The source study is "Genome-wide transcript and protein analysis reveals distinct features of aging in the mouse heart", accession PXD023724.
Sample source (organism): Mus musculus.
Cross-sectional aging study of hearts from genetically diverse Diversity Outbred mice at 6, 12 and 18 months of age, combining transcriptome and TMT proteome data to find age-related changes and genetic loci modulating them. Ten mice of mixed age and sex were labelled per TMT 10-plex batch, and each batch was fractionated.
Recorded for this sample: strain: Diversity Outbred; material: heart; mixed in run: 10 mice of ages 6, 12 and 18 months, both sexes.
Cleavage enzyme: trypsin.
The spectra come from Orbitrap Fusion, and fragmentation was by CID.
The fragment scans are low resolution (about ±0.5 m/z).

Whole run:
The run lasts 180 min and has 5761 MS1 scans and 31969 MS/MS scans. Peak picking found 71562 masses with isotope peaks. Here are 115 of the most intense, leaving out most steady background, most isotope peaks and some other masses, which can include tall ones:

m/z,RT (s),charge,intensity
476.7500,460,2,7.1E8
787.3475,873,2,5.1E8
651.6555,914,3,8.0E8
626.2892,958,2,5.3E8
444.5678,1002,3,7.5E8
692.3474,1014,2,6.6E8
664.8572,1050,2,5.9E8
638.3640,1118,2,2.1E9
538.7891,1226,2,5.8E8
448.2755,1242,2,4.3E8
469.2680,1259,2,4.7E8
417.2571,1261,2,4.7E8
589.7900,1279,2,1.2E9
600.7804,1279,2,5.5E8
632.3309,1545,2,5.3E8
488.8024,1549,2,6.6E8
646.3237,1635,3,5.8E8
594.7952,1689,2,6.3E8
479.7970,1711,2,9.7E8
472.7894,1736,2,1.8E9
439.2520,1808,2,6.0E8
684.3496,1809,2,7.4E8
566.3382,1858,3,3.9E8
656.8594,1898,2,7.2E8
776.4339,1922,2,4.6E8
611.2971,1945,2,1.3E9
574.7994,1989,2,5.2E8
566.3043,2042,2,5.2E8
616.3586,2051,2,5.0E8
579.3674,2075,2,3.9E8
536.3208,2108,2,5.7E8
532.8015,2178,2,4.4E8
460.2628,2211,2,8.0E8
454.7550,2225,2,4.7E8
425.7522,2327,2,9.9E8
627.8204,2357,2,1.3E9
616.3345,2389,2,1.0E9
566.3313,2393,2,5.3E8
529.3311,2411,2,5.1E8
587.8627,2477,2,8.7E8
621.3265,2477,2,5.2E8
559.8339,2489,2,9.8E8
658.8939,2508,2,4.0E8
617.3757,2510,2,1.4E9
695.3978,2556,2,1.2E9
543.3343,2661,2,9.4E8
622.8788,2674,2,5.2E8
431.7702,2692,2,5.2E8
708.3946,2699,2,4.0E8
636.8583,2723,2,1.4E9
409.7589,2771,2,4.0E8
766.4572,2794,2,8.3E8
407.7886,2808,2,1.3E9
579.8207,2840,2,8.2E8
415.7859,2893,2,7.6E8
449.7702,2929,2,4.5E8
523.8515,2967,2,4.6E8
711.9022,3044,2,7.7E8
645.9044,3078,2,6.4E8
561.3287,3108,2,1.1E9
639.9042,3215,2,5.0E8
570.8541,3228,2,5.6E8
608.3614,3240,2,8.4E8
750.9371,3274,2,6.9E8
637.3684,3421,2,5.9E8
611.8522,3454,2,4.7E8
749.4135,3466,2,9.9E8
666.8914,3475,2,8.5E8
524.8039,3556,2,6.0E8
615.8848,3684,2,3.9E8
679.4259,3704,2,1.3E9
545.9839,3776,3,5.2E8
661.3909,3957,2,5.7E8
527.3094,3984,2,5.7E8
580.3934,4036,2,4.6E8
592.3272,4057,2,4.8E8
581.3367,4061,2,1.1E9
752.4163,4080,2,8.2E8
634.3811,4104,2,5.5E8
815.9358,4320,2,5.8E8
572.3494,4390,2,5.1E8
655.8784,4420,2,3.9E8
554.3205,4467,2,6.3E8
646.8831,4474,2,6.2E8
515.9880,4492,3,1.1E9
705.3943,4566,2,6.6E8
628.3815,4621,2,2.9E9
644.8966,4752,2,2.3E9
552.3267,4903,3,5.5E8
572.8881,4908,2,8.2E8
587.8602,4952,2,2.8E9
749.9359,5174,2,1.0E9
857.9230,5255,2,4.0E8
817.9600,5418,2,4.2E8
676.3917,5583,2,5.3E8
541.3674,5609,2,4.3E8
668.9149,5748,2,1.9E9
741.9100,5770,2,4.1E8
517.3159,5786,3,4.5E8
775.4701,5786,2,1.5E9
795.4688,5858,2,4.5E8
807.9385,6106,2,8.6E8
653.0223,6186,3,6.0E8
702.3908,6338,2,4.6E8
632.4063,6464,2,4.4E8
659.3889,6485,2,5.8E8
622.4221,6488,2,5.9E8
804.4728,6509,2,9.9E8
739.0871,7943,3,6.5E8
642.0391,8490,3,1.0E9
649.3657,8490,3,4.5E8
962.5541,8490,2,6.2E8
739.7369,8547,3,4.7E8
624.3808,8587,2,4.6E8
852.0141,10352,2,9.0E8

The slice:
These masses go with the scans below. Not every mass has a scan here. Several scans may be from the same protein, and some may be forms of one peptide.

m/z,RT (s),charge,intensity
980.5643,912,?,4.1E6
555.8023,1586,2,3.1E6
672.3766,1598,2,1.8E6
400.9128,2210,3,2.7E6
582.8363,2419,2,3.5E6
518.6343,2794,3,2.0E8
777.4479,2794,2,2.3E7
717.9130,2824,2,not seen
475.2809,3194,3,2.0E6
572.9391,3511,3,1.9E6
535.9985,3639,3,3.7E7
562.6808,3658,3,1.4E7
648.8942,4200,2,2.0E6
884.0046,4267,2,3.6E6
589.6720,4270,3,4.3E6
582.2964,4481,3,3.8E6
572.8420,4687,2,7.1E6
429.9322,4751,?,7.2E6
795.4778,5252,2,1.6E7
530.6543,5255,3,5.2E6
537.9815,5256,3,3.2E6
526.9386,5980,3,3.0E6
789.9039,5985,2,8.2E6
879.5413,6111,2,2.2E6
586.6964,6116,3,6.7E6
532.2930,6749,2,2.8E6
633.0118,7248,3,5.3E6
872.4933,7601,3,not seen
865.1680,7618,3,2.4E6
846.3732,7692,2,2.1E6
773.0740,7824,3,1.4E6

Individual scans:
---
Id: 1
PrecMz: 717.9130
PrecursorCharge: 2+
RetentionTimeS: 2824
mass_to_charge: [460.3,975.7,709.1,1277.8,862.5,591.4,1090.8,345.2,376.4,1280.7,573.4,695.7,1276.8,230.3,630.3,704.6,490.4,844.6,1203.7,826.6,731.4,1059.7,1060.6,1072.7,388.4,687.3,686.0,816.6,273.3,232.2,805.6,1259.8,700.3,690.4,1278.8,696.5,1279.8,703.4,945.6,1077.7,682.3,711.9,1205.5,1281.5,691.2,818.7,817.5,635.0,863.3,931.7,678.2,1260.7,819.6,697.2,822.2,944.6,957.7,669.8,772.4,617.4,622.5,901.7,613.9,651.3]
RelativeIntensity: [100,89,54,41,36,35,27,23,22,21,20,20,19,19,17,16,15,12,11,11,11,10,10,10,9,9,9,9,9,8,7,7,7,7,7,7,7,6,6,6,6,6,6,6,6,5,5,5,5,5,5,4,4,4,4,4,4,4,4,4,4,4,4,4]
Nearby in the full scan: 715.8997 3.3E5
Interpreted peaks: 345.2: b1, 376.4: y1, 460.3: b2, 490.4: y2, 573.4: b3, 591.4: y3, 630.3: b4, 703.4: a5, 704.6: y4, 709.1: precursor-H2O++, 731.4: b5, 805.6: y5, 816.6: a6, 826.6: b6-H2O, 844.6: b6, 862.5: y6, 945.6: b7, 957.7: y7-H2O, 975.7: y7, 1059.7: b8, 1072.7: y8-H2O, 1090.8: y8
Sequences that fit:
* (tmt)-DDLGTITNK(tmt) - 0.99

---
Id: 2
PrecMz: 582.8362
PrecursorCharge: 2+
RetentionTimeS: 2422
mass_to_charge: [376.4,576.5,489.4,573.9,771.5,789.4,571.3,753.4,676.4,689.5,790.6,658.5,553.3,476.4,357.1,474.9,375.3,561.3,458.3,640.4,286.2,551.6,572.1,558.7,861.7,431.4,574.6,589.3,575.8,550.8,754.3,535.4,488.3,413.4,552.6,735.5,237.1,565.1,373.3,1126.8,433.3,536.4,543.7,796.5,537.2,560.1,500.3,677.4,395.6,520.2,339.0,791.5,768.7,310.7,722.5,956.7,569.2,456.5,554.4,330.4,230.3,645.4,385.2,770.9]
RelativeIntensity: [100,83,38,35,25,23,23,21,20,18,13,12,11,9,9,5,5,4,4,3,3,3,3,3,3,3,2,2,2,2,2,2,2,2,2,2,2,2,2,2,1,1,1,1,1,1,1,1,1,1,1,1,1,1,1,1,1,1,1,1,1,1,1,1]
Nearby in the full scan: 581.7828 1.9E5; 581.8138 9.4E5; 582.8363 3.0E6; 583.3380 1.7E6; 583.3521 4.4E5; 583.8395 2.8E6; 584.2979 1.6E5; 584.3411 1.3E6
Interpreted peaks: 286.2: b3-H2O, 357.1: b4-H2O, 375.3: b4, 376.4: y1, 431.4: y6++, 458.3: b5-H2O, 474.9: y7++, 476.4: b5, 489.4: y2, 561.3: a6, 571.3: b6-H2O, 573.9: precursor-H2O++, 576.5: y3, 589.3: b6, 658.5: b7-H2O, 676.4: b7, 677.4: b7 M+1, 689.5: y4, 771.5: b8-H2O, 789.4: b8, 790.6: y5, 791.5: y5 M+1, 861.7: y6
Sequences that fit:
* DTSATLSLK(tmt) - 0.99

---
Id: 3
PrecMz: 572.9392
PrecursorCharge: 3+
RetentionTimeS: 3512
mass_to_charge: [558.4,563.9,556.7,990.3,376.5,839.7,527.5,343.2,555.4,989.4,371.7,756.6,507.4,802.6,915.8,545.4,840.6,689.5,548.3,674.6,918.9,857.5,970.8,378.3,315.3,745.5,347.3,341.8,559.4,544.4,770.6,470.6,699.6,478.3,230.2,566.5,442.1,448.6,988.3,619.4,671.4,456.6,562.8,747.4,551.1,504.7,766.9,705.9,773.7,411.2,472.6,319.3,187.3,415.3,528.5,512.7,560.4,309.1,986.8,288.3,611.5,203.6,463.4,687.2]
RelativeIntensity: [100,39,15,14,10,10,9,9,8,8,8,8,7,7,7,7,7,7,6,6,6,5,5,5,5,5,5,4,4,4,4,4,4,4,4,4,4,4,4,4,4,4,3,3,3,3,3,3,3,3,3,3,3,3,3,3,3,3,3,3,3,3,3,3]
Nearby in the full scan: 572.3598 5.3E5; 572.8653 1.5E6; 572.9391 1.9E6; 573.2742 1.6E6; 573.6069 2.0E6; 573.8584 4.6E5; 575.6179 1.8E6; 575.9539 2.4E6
Interpreted peaks: no assignments
Sequences that fit: not identified

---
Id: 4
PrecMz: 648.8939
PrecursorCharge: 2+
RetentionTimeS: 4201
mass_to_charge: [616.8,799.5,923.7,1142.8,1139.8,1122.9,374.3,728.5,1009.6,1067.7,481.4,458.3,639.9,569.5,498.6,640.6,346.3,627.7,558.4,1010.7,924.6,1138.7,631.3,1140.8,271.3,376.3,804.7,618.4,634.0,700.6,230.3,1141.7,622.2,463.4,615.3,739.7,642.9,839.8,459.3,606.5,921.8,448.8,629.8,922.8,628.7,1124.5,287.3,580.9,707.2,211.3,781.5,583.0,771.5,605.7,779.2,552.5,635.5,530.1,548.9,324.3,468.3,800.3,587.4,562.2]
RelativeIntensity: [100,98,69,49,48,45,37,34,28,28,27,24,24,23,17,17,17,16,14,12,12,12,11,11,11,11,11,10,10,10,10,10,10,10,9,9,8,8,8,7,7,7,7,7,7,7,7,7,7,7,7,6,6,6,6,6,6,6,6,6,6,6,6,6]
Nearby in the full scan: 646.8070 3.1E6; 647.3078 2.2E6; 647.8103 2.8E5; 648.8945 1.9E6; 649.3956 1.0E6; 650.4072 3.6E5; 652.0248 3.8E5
Interpreted peaks: 271.3: y2-NH3, 287.3: b1, 346.3: a2, 374.3: b2, 481.4: y4-NH3, 498.6: y4, 552.5: y5-NH3, 558.4: b4, 569.5: y5, 587.4: a5, 615.3: b5, 639.9: precursor-H2O++, 700.6: a6, 728.5: b6, 739.7: y7, 771.5: a7, 781.5: b7-H2O, 799.5: b7, 800.3: b7 M+1, 923.7: y9, 924.6: y9 M+1, 1009.6: b9, 1122.9: b10
Sequences that fit:
* (tmt)-GSPSGLAPILR - 0.99

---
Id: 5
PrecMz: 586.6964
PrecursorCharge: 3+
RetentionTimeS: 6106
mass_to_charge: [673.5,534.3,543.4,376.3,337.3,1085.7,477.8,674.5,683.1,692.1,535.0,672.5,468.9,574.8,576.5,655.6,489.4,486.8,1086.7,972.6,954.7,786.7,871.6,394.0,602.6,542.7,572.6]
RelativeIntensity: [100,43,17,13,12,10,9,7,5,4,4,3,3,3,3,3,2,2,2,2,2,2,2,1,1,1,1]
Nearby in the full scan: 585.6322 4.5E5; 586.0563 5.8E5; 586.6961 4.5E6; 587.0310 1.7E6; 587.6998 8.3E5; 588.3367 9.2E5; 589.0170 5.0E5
Interpreted peaks: 337.3: y4++, 376.3: y1, 477.8: b8-H2O++, 534.3: b9-H2O++, 543.4: b9++, 576.5: y3, 655.6: y4-H2O, 673.5: y4, 674.5: y4 M+1, 683.1: b12-H2O++, 692.1: b12++, 871.6: b7, 972.6: b8, 1085.7: b9, 1086.7: b9 M+1
Sequences that fit:
* (tmt)-ASTLPATTLPSLK(tmt) - 0.99

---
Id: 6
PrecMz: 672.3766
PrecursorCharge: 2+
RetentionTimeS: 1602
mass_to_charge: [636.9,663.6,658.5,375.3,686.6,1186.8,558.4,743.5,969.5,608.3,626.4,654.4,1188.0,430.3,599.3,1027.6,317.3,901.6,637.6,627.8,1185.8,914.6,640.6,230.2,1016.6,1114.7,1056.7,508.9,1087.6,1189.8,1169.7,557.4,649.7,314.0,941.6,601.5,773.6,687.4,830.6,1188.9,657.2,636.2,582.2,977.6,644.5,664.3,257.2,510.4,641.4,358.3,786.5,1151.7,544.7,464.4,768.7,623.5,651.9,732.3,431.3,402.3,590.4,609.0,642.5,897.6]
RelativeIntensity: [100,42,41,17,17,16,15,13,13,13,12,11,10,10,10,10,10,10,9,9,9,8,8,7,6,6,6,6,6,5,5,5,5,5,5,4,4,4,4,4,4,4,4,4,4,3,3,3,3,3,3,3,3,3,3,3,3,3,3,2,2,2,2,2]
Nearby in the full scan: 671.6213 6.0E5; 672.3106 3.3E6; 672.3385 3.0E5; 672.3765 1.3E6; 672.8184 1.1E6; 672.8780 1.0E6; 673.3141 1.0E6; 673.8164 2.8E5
Interpreted peaks: 317.3: b1, 358.3: y3-NH3, 375.3: y3, 402.3: a2, 430.3: b2, 431.3: b2 M+1, 558.4: b3, 601.5: y5, 658.5: y6, 663.6: precursor-H2O++, 686.6: b4, 687.4: b4 M+1, 743.5: b5, 786.5: y7, 897.6: y8-NH3, 914.6: y8, 941.6: a7, 969.5: b7, 1027.6: y9, 1056.7: b8, 1151.7: b9-H2O, 1169.7: b9
Sequences that fit:
* (tmt)-SLQQGPESLR - 0.99

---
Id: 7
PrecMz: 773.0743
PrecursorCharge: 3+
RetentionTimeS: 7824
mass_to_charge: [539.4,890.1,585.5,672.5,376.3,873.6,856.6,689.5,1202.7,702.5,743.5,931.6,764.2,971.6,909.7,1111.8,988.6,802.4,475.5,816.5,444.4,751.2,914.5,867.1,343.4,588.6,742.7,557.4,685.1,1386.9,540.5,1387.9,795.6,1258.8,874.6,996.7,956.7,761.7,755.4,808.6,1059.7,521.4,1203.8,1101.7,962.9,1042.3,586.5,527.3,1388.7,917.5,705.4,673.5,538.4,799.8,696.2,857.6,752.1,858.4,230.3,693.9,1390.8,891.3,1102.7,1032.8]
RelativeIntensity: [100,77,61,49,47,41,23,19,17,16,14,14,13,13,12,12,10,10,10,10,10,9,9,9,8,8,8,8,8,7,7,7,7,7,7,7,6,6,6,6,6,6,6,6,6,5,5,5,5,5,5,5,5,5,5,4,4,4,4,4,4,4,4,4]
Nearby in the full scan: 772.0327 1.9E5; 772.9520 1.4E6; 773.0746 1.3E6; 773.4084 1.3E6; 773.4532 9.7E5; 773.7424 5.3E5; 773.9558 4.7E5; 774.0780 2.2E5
Interpreted peaks: 343.4: b1, 376.3: y1, 444.4: a2, 521.4: y2-H2O, 539.4: y2, 540.5: y2 M+1, 557.4: a3, 585.5: b3, 586.5: b3 M+1, 685.1: b10-H2O++, 693.9: b10++, 702.5: y3, 742.7: b11-H2O++, 795.6: b5, 808.6: b12++, 816.5: y4, 867.1: y12++, 890.1: b13++, 909.7: b6, 914.5: y5-NH3 or y13-H2O++, 931.6: y5, 971.6: b14++, 996.7: b7, 1059.7: y6, 1111.8: b8, 1258.8: b9, 1386.9: b10, 1387.9: b10 M+1
Sequences that fit:
* (tmt)-LEIPLNSDFQDNYYK(tmt) - 0.99

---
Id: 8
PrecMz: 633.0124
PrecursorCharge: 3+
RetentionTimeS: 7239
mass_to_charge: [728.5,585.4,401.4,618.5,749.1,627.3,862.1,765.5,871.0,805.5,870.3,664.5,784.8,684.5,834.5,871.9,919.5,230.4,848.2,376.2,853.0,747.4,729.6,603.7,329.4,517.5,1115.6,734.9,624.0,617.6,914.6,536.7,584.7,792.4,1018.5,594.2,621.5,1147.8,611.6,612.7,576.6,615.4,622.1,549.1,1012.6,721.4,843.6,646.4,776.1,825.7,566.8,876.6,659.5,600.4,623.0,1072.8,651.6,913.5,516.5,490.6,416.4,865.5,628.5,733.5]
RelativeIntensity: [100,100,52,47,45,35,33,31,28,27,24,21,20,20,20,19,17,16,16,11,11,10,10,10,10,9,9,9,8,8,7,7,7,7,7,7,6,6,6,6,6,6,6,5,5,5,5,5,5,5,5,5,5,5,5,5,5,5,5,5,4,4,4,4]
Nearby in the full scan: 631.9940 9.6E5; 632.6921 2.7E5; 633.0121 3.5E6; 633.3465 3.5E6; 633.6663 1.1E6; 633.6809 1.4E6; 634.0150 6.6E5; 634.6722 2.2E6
Interpreted peaks: 329.4: b1, 401.4: y3, 416.4: b2, 566.8: y10++, 585.4: b9++, 617.6: y11++, 646.4: b4-H2O, 664.5: b4, 684.5: b11++, 728.5: y6, 729.6: y6 M+1, 747.4: b5-H2O, 749.1: b12++, 765.5: b5, 784.8: y14++, 805.5: b13++, 834.5: a6, 853.0: b14-H2O++, 862.1: b14++, 865.5: y7, 919.5: y8-NH3
Sequences that fit:
* (tmt)-VSTFTPVADTPELLR plus a sodium ion in place of a proton (+21.982 Da), site not determined - 0.90

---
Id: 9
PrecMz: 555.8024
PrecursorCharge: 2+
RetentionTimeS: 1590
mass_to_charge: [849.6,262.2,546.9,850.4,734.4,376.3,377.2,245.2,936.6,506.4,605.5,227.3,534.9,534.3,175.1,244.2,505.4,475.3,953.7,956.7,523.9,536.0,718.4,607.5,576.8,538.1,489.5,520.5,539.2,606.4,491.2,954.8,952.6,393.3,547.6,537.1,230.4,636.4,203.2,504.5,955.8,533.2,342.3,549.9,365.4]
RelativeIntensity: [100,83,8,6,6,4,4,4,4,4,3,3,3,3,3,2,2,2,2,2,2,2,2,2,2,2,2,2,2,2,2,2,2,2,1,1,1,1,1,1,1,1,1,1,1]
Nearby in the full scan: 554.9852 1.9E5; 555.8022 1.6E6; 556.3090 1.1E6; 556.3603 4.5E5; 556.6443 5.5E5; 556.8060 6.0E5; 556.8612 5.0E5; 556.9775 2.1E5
Interpreted peaks: 175.1: y1, 244.2: y2-H2O, 262.2: y2, 377.2: y3, 506.4: b2, 546.9: precursor-H2O++, 605.5: b3, 606.4: b3 M+1, 718.4: y6, 734.4: b4, 849.6: b5, 850.4: b5 M+1, 936.6: b6
Sequences that fit:
* (tmt)-YLVEDSR - 0.99

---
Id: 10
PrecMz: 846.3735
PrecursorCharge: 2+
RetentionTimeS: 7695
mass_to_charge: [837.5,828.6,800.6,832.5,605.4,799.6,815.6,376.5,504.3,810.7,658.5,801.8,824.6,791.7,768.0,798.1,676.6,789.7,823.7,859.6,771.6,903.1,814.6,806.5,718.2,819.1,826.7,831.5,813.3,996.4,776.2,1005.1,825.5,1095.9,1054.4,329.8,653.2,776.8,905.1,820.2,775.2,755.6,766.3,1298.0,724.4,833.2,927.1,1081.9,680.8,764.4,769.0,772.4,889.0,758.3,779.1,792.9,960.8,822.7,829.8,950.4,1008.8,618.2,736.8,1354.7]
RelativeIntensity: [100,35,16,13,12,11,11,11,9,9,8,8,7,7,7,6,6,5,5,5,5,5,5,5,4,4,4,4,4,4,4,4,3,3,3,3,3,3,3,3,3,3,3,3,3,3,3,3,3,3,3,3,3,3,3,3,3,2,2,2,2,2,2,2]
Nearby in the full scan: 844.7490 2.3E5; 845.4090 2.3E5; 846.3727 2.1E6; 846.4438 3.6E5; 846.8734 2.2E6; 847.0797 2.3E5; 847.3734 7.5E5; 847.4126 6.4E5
Interpreted peaks: no assignments
Sequences that fit: none found

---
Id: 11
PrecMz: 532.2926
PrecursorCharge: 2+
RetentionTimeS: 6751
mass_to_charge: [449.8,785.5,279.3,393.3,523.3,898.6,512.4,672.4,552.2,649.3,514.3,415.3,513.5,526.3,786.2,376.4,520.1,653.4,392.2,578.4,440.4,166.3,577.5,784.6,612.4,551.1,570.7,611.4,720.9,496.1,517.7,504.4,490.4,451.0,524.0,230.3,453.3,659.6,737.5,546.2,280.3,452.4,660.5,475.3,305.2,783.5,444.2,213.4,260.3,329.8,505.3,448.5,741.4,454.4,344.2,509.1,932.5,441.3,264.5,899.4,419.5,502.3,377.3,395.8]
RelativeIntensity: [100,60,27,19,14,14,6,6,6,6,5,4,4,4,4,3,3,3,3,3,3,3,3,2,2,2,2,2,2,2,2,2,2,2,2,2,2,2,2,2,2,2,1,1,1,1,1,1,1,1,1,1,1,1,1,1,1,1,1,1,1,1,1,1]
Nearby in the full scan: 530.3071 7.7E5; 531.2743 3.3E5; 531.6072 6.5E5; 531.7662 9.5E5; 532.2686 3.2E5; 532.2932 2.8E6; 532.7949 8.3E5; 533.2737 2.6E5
Interpreted peaks: 166.3: y1, 279.3: y2, 392.2: y3, 415.3: b2, 512.4: b3, 523.3: precursor-H2O++, 552.2: y4, 649.3: y5, 672.4: b4, 785.5: b5, 898.6: b6, 899.4: b6 M+1
Sequences that fit:
* (tmt)-NAPC(cam)ILF - 0.99

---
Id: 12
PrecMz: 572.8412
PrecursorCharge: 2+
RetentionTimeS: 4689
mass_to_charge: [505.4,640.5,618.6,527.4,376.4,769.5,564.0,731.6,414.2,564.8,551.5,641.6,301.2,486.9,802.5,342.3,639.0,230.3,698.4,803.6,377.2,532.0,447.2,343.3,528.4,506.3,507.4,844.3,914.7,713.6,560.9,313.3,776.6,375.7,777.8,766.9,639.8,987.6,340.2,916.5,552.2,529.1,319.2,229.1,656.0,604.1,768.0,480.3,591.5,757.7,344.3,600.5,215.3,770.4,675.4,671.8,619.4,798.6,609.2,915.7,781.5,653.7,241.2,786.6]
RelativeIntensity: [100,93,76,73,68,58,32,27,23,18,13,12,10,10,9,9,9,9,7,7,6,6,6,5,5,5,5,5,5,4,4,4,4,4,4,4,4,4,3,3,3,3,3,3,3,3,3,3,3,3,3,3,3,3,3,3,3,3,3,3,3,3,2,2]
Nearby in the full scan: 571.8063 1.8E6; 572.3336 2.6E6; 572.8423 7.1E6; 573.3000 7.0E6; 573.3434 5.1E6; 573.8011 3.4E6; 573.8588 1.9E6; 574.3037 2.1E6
Interpreted peaks: 230.3: b2, 343.3: b3, 376.4: y1, 377.2: y1 M+1, 414.2: b4, 505.4: y2, 506.3: y2 M+1, 527.4: b5, 528.4: b5 M+1, 564.0: precursor-H2O++, 600.5: y3-H2O, 618.6: y3, 619.4: y3 M+1, 640.5: b6, 641.6: b6 M+1, 713.6: y4-H2O, 731.6: y4, 769.5: b7, 770.4: b7 M+1, 802.5: y5
Sequences that fit:
* DNLAILEK(tmt) - 0.99

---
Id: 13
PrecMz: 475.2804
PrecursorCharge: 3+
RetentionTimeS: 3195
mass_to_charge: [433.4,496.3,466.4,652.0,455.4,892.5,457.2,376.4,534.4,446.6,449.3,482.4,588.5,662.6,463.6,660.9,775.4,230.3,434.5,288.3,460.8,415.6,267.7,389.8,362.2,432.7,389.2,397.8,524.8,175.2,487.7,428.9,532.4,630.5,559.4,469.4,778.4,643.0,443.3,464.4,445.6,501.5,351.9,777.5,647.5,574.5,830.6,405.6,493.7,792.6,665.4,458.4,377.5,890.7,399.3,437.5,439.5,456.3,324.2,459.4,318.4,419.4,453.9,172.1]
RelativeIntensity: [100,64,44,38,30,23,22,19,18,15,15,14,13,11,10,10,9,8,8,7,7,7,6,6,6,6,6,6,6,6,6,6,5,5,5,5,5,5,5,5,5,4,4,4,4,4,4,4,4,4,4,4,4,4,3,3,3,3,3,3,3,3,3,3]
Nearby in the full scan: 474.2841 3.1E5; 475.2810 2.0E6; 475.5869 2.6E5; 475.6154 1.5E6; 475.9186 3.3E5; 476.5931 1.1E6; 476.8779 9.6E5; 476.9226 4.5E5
Interpreted peaks: 324.2: y4++, 376.4: y1, 377.5: y1 M+1, 397.8: y5++, 433.4: y2, 434.5: y2 M+1, 496.3: b6++, 501.5: b2, 534.4: y3, 647.5: y4
Sequences that fit:
* (tmt)-DREFITGK(tmt) - 0.85

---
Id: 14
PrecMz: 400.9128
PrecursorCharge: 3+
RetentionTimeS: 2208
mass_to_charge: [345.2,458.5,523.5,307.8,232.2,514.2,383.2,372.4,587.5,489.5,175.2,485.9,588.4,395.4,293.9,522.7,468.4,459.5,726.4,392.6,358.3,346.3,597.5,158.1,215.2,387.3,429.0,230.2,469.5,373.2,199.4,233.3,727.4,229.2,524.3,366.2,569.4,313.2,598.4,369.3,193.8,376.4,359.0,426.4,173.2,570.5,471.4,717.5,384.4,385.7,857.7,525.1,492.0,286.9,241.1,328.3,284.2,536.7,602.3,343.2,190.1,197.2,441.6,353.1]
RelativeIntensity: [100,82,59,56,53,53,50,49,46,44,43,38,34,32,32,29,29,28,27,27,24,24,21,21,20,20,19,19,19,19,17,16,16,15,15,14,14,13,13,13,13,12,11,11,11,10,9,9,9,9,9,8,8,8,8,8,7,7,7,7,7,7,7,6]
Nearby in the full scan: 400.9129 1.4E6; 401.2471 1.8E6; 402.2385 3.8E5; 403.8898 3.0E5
Interpreted peaks: 158.1: y1-NH3, 175.2: y1, 307.8: y5++, 345.2: b1, 372.4: y6++, 395.4: precursor-H2O+++, 429.0: y7++, 458.5: b2, 459.5: b2 M+1, 514.2: b7++, 569.4: b3-H2O, 587.5: b3
Sequences that fit:
* (tmt)-DLEALVRR - 0.95

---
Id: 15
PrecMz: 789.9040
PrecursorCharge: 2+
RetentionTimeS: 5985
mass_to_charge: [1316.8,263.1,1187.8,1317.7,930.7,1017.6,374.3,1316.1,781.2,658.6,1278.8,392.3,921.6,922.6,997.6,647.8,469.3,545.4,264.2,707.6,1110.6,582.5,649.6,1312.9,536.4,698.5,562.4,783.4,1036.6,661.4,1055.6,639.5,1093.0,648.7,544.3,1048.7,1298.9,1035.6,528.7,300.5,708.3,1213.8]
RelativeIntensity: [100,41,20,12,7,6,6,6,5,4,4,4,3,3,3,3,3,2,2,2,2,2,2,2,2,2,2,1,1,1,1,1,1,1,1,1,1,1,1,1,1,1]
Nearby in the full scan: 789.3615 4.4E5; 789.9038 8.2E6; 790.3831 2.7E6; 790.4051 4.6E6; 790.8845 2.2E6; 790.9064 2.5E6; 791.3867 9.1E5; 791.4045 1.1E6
Interpreted peaks: 263.1: y2, 374.3: y3-H2O, 392.3: y3, 469.3: b3, 545.4: y5-NH3, 562.4: y5, 582.5: b4, 639.5: b5, 781.2: precursor-H2O++, 930.7: b8, 997.6: y10, 1017.6: b9, 1110.6: y11, 1187.8: b11, 1278.8: y13, 1316.8: b12, 1317.7: b12 M+1
Sequences that fit:
* (tmt)-APALGGSFSGLEPM(ox) - 0.98

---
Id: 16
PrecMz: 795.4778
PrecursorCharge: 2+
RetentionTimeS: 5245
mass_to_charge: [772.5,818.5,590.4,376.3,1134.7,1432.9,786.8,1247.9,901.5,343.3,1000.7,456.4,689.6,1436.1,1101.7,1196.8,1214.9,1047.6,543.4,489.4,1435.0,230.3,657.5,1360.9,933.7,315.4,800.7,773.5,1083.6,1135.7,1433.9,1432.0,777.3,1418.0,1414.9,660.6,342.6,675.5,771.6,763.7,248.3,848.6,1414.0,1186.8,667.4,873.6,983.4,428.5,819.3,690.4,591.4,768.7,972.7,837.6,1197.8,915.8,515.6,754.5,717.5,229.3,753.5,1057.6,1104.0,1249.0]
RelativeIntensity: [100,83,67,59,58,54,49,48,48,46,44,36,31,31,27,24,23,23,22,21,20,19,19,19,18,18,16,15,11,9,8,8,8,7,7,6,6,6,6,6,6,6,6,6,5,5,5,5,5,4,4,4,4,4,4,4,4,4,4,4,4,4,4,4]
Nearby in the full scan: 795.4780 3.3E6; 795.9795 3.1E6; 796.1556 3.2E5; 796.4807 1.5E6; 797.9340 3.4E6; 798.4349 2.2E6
Interpreted peaks: 315.4: a1, 343.3: b1, 376.3: y1, 428.5: a2, 456.4: b2, 489.4: y2, 543.4: b3, 590.4: y3, 591.4: y3 M+1, 657.5: b4, 689.6: y4, 690.4: y4 M+1, 754.5: b5-H2O, 772.5: b5, 773.5: b5 M+1, 786.8: precursor-H2O++, 818.5: y5, 873.6: a6, 901.5: b6, 933.7: y6, 972.7: a7, 1000.7: b7, 1047.6: y7, 1083.6: b8-H2O, 1101.7: b8, 1134.7: y8, 1135.7: y8 M+1, 1186.8: a9, 1196.8: b9-H2O, 1214.9: b9, 1247.9: y9, 1249.0: y9 M+1
Sequences that fit:
* (tmt)-LLSNDEVTIK(tmt) - 0.99

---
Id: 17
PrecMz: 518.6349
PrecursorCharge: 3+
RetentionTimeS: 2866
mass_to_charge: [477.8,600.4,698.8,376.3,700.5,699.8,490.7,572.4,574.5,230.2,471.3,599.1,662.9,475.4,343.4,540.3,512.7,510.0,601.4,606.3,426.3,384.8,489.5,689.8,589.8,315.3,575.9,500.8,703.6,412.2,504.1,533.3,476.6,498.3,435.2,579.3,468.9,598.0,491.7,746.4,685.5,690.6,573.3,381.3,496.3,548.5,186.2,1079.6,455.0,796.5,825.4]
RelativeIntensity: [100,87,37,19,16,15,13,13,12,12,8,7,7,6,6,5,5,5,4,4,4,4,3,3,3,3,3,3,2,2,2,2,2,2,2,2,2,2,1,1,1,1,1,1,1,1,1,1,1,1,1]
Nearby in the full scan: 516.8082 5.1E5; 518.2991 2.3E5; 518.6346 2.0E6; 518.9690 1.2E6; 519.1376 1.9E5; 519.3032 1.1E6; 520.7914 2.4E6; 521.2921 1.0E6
Interpreted peaks: 315.3: a1, 343.4: b1, 376.3: y1, 471.3: b2, 475.4: y2, 476.6: y2 M+1, 477.8: y7++, 490.7: b7++, 512.7: precursor-H2O+++, 540.3: b8++, 572.4: a3, 574.5: y3, 589.8: b9++, 600.4: b3, 601.4: b3 M+1, 606.3: y9++, 700.5: a5, 1079.6: b8
Sequences that fit:
* (tmt)-IQEAGTEVVK(tmt) plus a sodium ion in place of a proton (+21.982 Da), site not determined - 0.90

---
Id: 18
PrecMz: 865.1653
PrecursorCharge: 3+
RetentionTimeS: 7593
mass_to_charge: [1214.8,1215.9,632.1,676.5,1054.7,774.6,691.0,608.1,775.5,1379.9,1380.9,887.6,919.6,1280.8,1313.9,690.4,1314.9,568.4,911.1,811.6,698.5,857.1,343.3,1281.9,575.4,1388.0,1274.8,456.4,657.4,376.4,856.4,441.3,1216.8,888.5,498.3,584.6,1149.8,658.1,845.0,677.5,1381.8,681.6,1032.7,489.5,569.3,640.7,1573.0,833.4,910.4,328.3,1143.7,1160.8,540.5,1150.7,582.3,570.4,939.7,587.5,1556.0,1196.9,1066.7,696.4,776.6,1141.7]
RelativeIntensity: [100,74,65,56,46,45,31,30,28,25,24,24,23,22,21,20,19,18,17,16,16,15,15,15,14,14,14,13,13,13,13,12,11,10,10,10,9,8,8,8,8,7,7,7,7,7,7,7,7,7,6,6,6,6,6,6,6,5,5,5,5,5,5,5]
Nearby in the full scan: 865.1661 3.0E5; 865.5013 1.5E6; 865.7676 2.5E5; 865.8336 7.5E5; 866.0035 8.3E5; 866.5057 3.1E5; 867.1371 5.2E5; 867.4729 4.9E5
Interpreted peaks: 376.4: y1, 489.5: y2, 540.5: a4, 568.4: b4, 569.3: b4 M+1, 575.4: b10-H2O++, 584.6: b10++, 608.1: y9++, 632.1: b11-H2O++, 657.4: y10++, 681.6: b12-H2O++, 690.4: b12++, 774.6: y5, 775.5: y5 M+1, 845.0: b15-H2O++, 887.6: y6, 888.5: y6 M+1, 1066.7: b9, 1149.8: b10-H2O, 1150.7: b10-H2O M+1, 1196.9: y9-H2O, 1214.8: y9, 1215.9: y9 M+1, 1280.8: b11, 1281.9: b11 M+1, 1313.9: y10, 1314.9: y10 M+1, 1379.9: b12, 1380.9: b12 M+1
Sequences that fit:
* (tmt)-APVAPSNEATIVPTEIPTSLK(tmt) - 0.90

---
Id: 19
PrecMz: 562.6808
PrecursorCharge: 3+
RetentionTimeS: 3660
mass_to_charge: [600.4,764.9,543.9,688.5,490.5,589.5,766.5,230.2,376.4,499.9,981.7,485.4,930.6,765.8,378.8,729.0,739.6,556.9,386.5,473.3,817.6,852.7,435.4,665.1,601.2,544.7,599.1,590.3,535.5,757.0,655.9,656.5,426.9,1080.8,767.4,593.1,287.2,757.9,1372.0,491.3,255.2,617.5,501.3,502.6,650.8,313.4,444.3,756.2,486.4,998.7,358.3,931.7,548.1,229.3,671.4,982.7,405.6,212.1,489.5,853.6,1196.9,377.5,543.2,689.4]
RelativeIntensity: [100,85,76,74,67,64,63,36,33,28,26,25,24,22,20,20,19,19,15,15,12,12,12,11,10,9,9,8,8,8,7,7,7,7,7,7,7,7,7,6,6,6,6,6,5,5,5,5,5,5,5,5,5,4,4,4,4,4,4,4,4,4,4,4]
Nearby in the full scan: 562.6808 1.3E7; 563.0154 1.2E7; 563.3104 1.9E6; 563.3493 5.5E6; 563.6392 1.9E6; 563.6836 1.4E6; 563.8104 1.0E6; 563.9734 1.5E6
Interpreted peaks: 287.2: b1, 376.4: y1, 377.5: y1 M+1, 378.8: b5++, 386.5: b2, 435.4: b6++, 473.3: y2-NH3, 485.4: b3, 486.4: b3 M+1, 490.5: y2, 491.3: y2 M+1, 499.9: b7++, 543.9: y7++, 556.9: precursor-H2O+++, 589.5: y3, 590.3: y3 M+1, 599.1: b9++, 600.4: b4, 601.2: b4 M+1, 655.9: b10++, 671.4: y4-NH3, 688.5: y4, 689.4: y4 M+1, 817.6: y5, 930.6: y6, 931.7: y6 M+1, 998.7: b7, 1080.8: b8-NH3
Sequences that fit:
* (tmt)-GVVDRLEVVNK(tmt) - 0.99

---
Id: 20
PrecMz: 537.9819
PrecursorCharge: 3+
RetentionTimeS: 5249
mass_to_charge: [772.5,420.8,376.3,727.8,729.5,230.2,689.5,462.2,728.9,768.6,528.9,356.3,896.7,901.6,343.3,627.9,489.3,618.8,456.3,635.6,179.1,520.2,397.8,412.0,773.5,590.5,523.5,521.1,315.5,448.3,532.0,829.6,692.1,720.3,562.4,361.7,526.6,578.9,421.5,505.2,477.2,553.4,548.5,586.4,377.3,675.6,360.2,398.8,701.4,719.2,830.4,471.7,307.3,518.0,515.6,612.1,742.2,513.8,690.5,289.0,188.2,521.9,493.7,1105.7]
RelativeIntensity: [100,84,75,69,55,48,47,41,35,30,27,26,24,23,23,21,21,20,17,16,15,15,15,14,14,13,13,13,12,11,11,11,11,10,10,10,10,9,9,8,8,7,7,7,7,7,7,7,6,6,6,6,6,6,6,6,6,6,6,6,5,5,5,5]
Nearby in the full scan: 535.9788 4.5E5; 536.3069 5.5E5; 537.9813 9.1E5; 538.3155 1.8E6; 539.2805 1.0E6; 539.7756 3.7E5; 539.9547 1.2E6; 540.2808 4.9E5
Relative to scan 16, this peptide measures about 21.98 Da heavier. Shared peaks include scan 16's b1, b2, b5, y1, y2, y3 and y4.
Interpreted peaks: 343.3: b1, 376.3: y1, 377.3: y1 M+1, 412.0: y5-H2O++, 420.8: y5++, 456.3: b2, 462.2: b6++, 489.3: y2, 532.0: precursor-H2O+++, 553.4: b8-H2O++, 562.4: b8++, 578.9: y8++, 590.5: y3, 618.8: b9++, 635.6: y9++, 689.5: y4, 690.5: y4 M+1, 772.5: b5, 773.5: b5 M+1, 1105.7: b8-H2O
Sequences that fit:
* (tmt)-LLSNDEVTIK(tmt) with a sodium ion in place of a proton (+21.982 Da) (unlocalised) - 0.90

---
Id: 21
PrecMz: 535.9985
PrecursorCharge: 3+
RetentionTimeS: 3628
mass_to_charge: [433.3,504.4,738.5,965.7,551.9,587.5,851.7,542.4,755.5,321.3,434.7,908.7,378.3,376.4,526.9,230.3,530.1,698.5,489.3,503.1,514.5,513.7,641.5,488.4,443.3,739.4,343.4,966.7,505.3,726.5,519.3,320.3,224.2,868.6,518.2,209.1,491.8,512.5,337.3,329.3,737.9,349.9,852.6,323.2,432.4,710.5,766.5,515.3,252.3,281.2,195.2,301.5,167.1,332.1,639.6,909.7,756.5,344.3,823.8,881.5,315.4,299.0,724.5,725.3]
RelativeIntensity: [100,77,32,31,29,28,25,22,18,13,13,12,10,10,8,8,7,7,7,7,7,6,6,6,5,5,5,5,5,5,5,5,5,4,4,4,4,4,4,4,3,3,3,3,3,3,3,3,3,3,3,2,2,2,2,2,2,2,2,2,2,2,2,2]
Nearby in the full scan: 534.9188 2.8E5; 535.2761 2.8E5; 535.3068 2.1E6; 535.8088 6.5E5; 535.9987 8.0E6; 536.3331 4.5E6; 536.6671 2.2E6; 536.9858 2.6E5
Interpreted peaks: 321.3: y4++, 329.3: b1, 376.4: y1, 378.3: y6++, 433.3: y2, 434.7: y7++, 443.3: b2, 504.4: y3, 505.3: y3 M+1, 514.5: a3, 542.4: b3, 551.9: b9++, 587.5: b10++, 641.5: y4, 698.5: y5, 738.5: b5, 739.4: b5 M+1, 755.5: y6, 756.5: y6 M+1, 851.7: b6, 852.6: b6 M+1, 868.6: y7, 908.7: b7, 909.7: b7 M+1, 965.7: b8, 966.7: b8 M+1
Sequences that fit:
* (tmt)-VNVPVIGGHAGK(tmt) - 0.99

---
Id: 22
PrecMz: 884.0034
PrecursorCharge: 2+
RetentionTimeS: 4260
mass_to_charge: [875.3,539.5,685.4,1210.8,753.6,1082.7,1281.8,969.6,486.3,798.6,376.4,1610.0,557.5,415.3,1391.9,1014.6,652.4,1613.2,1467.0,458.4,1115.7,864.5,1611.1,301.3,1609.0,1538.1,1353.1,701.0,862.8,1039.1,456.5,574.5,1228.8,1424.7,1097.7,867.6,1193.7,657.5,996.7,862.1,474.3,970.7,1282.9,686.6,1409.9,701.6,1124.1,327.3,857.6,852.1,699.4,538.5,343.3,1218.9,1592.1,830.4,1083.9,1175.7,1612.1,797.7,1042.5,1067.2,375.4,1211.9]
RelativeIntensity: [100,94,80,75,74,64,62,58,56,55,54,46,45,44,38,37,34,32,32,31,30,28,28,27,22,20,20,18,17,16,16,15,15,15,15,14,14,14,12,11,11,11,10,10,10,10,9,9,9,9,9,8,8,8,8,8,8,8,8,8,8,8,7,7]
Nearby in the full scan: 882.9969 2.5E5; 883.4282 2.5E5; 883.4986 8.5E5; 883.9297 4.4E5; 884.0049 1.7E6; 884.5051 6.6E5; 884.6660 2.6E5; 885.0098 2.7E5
Interpreted peaks: 301.3: b1, 376.4: y1, 415.3: b2, 458.4: a3, 486.3: b3, 539.5: y2, 557.5: b4, 652.4: y3, 657.5: a5, 685.4: b5, 686.6: b5 M+1, 753.6: y4, 798.6: b6, 857.6: a7, 867.6: b7-H2O, 875.3: precursor-H2O++, 969.6: y6, 970.7: y6 M+1, 996.7: b8-H2O, 1014.6: b8, 1082.7: y7, 1083.9: y7 M+1, 1097.7: b9-H2O, 1115.7: b9, 1193.7: y8-NH3, 1210.8: y8, 1211.9: y8 M+1, 1228.8: b10, 1281.8: y9, 1282.9: y9 M+1, 1391.9: b11, 1467.0: y11
Sequences that fit:
* (tmt)-ANAAQLSETLYK(tmt) - 0.99

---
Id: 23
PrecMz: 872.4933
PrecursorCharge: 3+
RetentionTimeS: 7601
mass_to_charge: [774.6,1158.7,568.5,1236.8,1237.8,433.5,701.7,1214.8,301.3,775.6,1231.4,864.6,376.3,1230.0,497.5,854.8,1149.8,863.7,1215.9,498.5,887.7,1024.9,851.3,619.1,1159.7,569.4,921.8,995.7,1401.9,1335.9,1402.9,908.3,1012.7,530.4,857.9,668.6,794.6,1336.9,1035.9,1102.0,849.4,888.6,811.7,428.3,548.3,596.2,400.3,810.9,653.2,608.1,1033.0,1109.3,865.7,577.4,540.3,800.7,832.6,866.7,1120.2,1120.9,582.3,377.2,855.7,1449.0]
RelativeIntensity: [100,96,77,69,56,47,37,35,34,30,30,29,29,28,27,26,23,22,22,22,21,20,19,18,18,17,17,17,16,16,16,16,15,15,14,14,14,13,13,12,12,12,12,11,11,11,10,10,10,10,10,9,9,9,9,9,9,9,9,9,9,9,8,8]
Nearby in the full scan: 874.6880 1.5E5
Against scan 18, the neutral mass is about 21.98 Da heavier. Shared peaks include scan 18's b4, y1, y5 and y6. Shifted by that mass, divided by the ion's charge: scan 18's y9 to 1236.8, y9++ to 619.1, y10 to 1335.9, y10++ to 668.6.
Interpreted peaks: 301.3: b1, 376.3: y1, 377.2: y1 M+1, 497.5: b3, 568.5: b4, 569.4: b4 M+1, 619.1: y9++, 668.6: y10++, 774.6: y5, 887.7: y6, 888.6: y6 M+1, 921.8: b16++, 995.7: b8, 1024.9: y17++, 1120.9: b20++, 1236.8: y9, 1237.8: y9 M+1, 1335.9: y10, 1336.9: y10 M+1, 1449.0: y11
Sequences that fit:
* (tmt)-APVAPSNEATIVPTEIPTSLK(tmt), carrying a sodium ion in place of a proton (+21.982 Da) at an undetermined site - 0.90

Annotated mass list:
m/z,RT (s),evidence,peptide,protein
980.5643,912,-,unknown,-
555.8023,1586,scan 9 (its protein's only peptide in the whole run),(tmt)-YLVEDSR,Alg11 (rests on one peptide)
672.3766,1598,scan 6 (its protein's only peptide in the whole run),(tmt)-SLQQGPESLR,Triobp (rests on one peptide)
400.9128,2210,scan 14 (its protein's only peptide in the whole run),(tmt)-DLEALVRR,Cfap57 (rests on one peptide)
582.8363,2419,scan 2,DTSATLSLK(tmt),Naca
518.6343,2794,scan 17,"(tmt)-IQEAGTEVVK(tmt) and a sodium ion in place of a proton (+21.982 Da), position not fixed by the fragments",Mdh2
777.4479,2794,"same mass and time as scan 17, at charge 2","(tmt)-IQEAGTEVVK(tmt) plus a sodium ion in place of a proton (+21.982 Da), site not determined",Mdh2
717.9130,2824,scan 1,(tmt)-DDLGTITNK(tmt),Dst
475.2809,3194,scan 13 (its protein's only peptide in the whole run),(tmt)-DREFITGK(tmt),Csprs (rests on one peptide)
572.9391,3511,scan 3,unknown,-
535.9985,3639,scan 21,(tmt)-VNVPVIGGHAGK(tmt),Mdh2
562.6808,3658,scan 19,(tmt)-GVVDRLEVVNK(tmt),Afg3l2
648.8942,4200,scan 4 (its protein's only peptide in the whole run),(tmt)-GSPSGLAPILR,Slc4a3 (rests on one peptide)
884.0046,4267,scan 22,(tmt)-ANAAQLSETLYK(tmt),Nrap
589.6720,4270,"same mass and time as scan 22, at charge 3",(tmt)-ANAAQLSETLYK(tmt),Nrap
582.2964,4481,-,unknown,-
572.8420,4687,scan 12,DNLAILEK(tmt),Cab39l
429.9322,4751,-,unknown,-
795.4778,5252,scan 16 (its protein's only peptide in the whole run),(tmt)-LLSNDEVTIK(tmt),Tfg (rests on one peptide)
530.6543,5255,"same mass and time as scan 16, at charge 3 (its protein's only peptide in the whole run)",(tmt)-LLSNDEVTIK(tmt),Tfg (rests on one peptide)
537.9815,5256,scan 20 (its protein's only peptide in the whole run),"(tmt)-LLSNDEVTIK(tmt) plus a sodium ion in place of a proton (+21.982 Da), site not determined",Tfg (rests on one peptide)
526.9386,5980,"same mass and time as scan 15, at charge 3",(tmt)-APALGGSFSGLEPM(ox),Acot2
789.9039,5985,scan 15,(tmt)-APALGGSFSGLEPM(ox),Acot2
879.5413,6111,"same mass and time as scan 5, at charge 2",(tmt)-ASTLPATTLPSLK(tmt),Naca
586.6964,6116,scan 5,(tmt)-ASTLPATTLPSLK(tmt),Naca
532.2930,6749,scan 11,(tmt)-NAPC(cam)ILF,Afg3l2
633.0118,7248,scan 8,(tmt)-VSTFTPVADTPELLR with a sodium ion in place of a proton (+21.982 Da); the site is not settled,Nrap
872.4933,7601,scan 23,(tmt)-APVAPSNEATIVPTEIPTSLK(tmt) + a sodium ion in place of a proton (+21.982 Da) (site open),Naca
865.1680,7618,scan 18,(tmt)-APVAPSNEATIVPTEIPTSLK(tmt),Naca
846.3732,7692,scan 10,unknown,-
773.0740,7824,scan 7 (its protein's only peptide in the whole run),(tmt)-LEIPLNSDFQDNYYK(tmt),Csf1r (rests on one peptide)

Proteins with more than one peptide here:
- Scans 2, 5, 18 and 23: 3 peptides of Nascent polypeptide-associated complex subunit alpha, muscle-specific form (Naca, P70670). These scans cover residues 834-842, 855-875 and 1726-1738 of its 2187 residues.
- Scans 8 and 22: 2 peptides of Nebulin-related-anchoring protein (Nrap, Q80XB4). These scans cover residues 199-213 and 773-784 of its 1728 residues.
- Scans 11 and 19: 2 peptides of Mitochondrial inner membrane m-AAA protease component AFG3L2 (Afg3l2, Q8JZQ2). These scans cover residues 182-192 and 398-404 of its 802 residues.
- Scans 17 and 21: 2 peptides of Malate dehydrogenase, mitochondrial (Mdh2, P08249). These scans cover residues 192-203 and 230-239 of its 338 residues.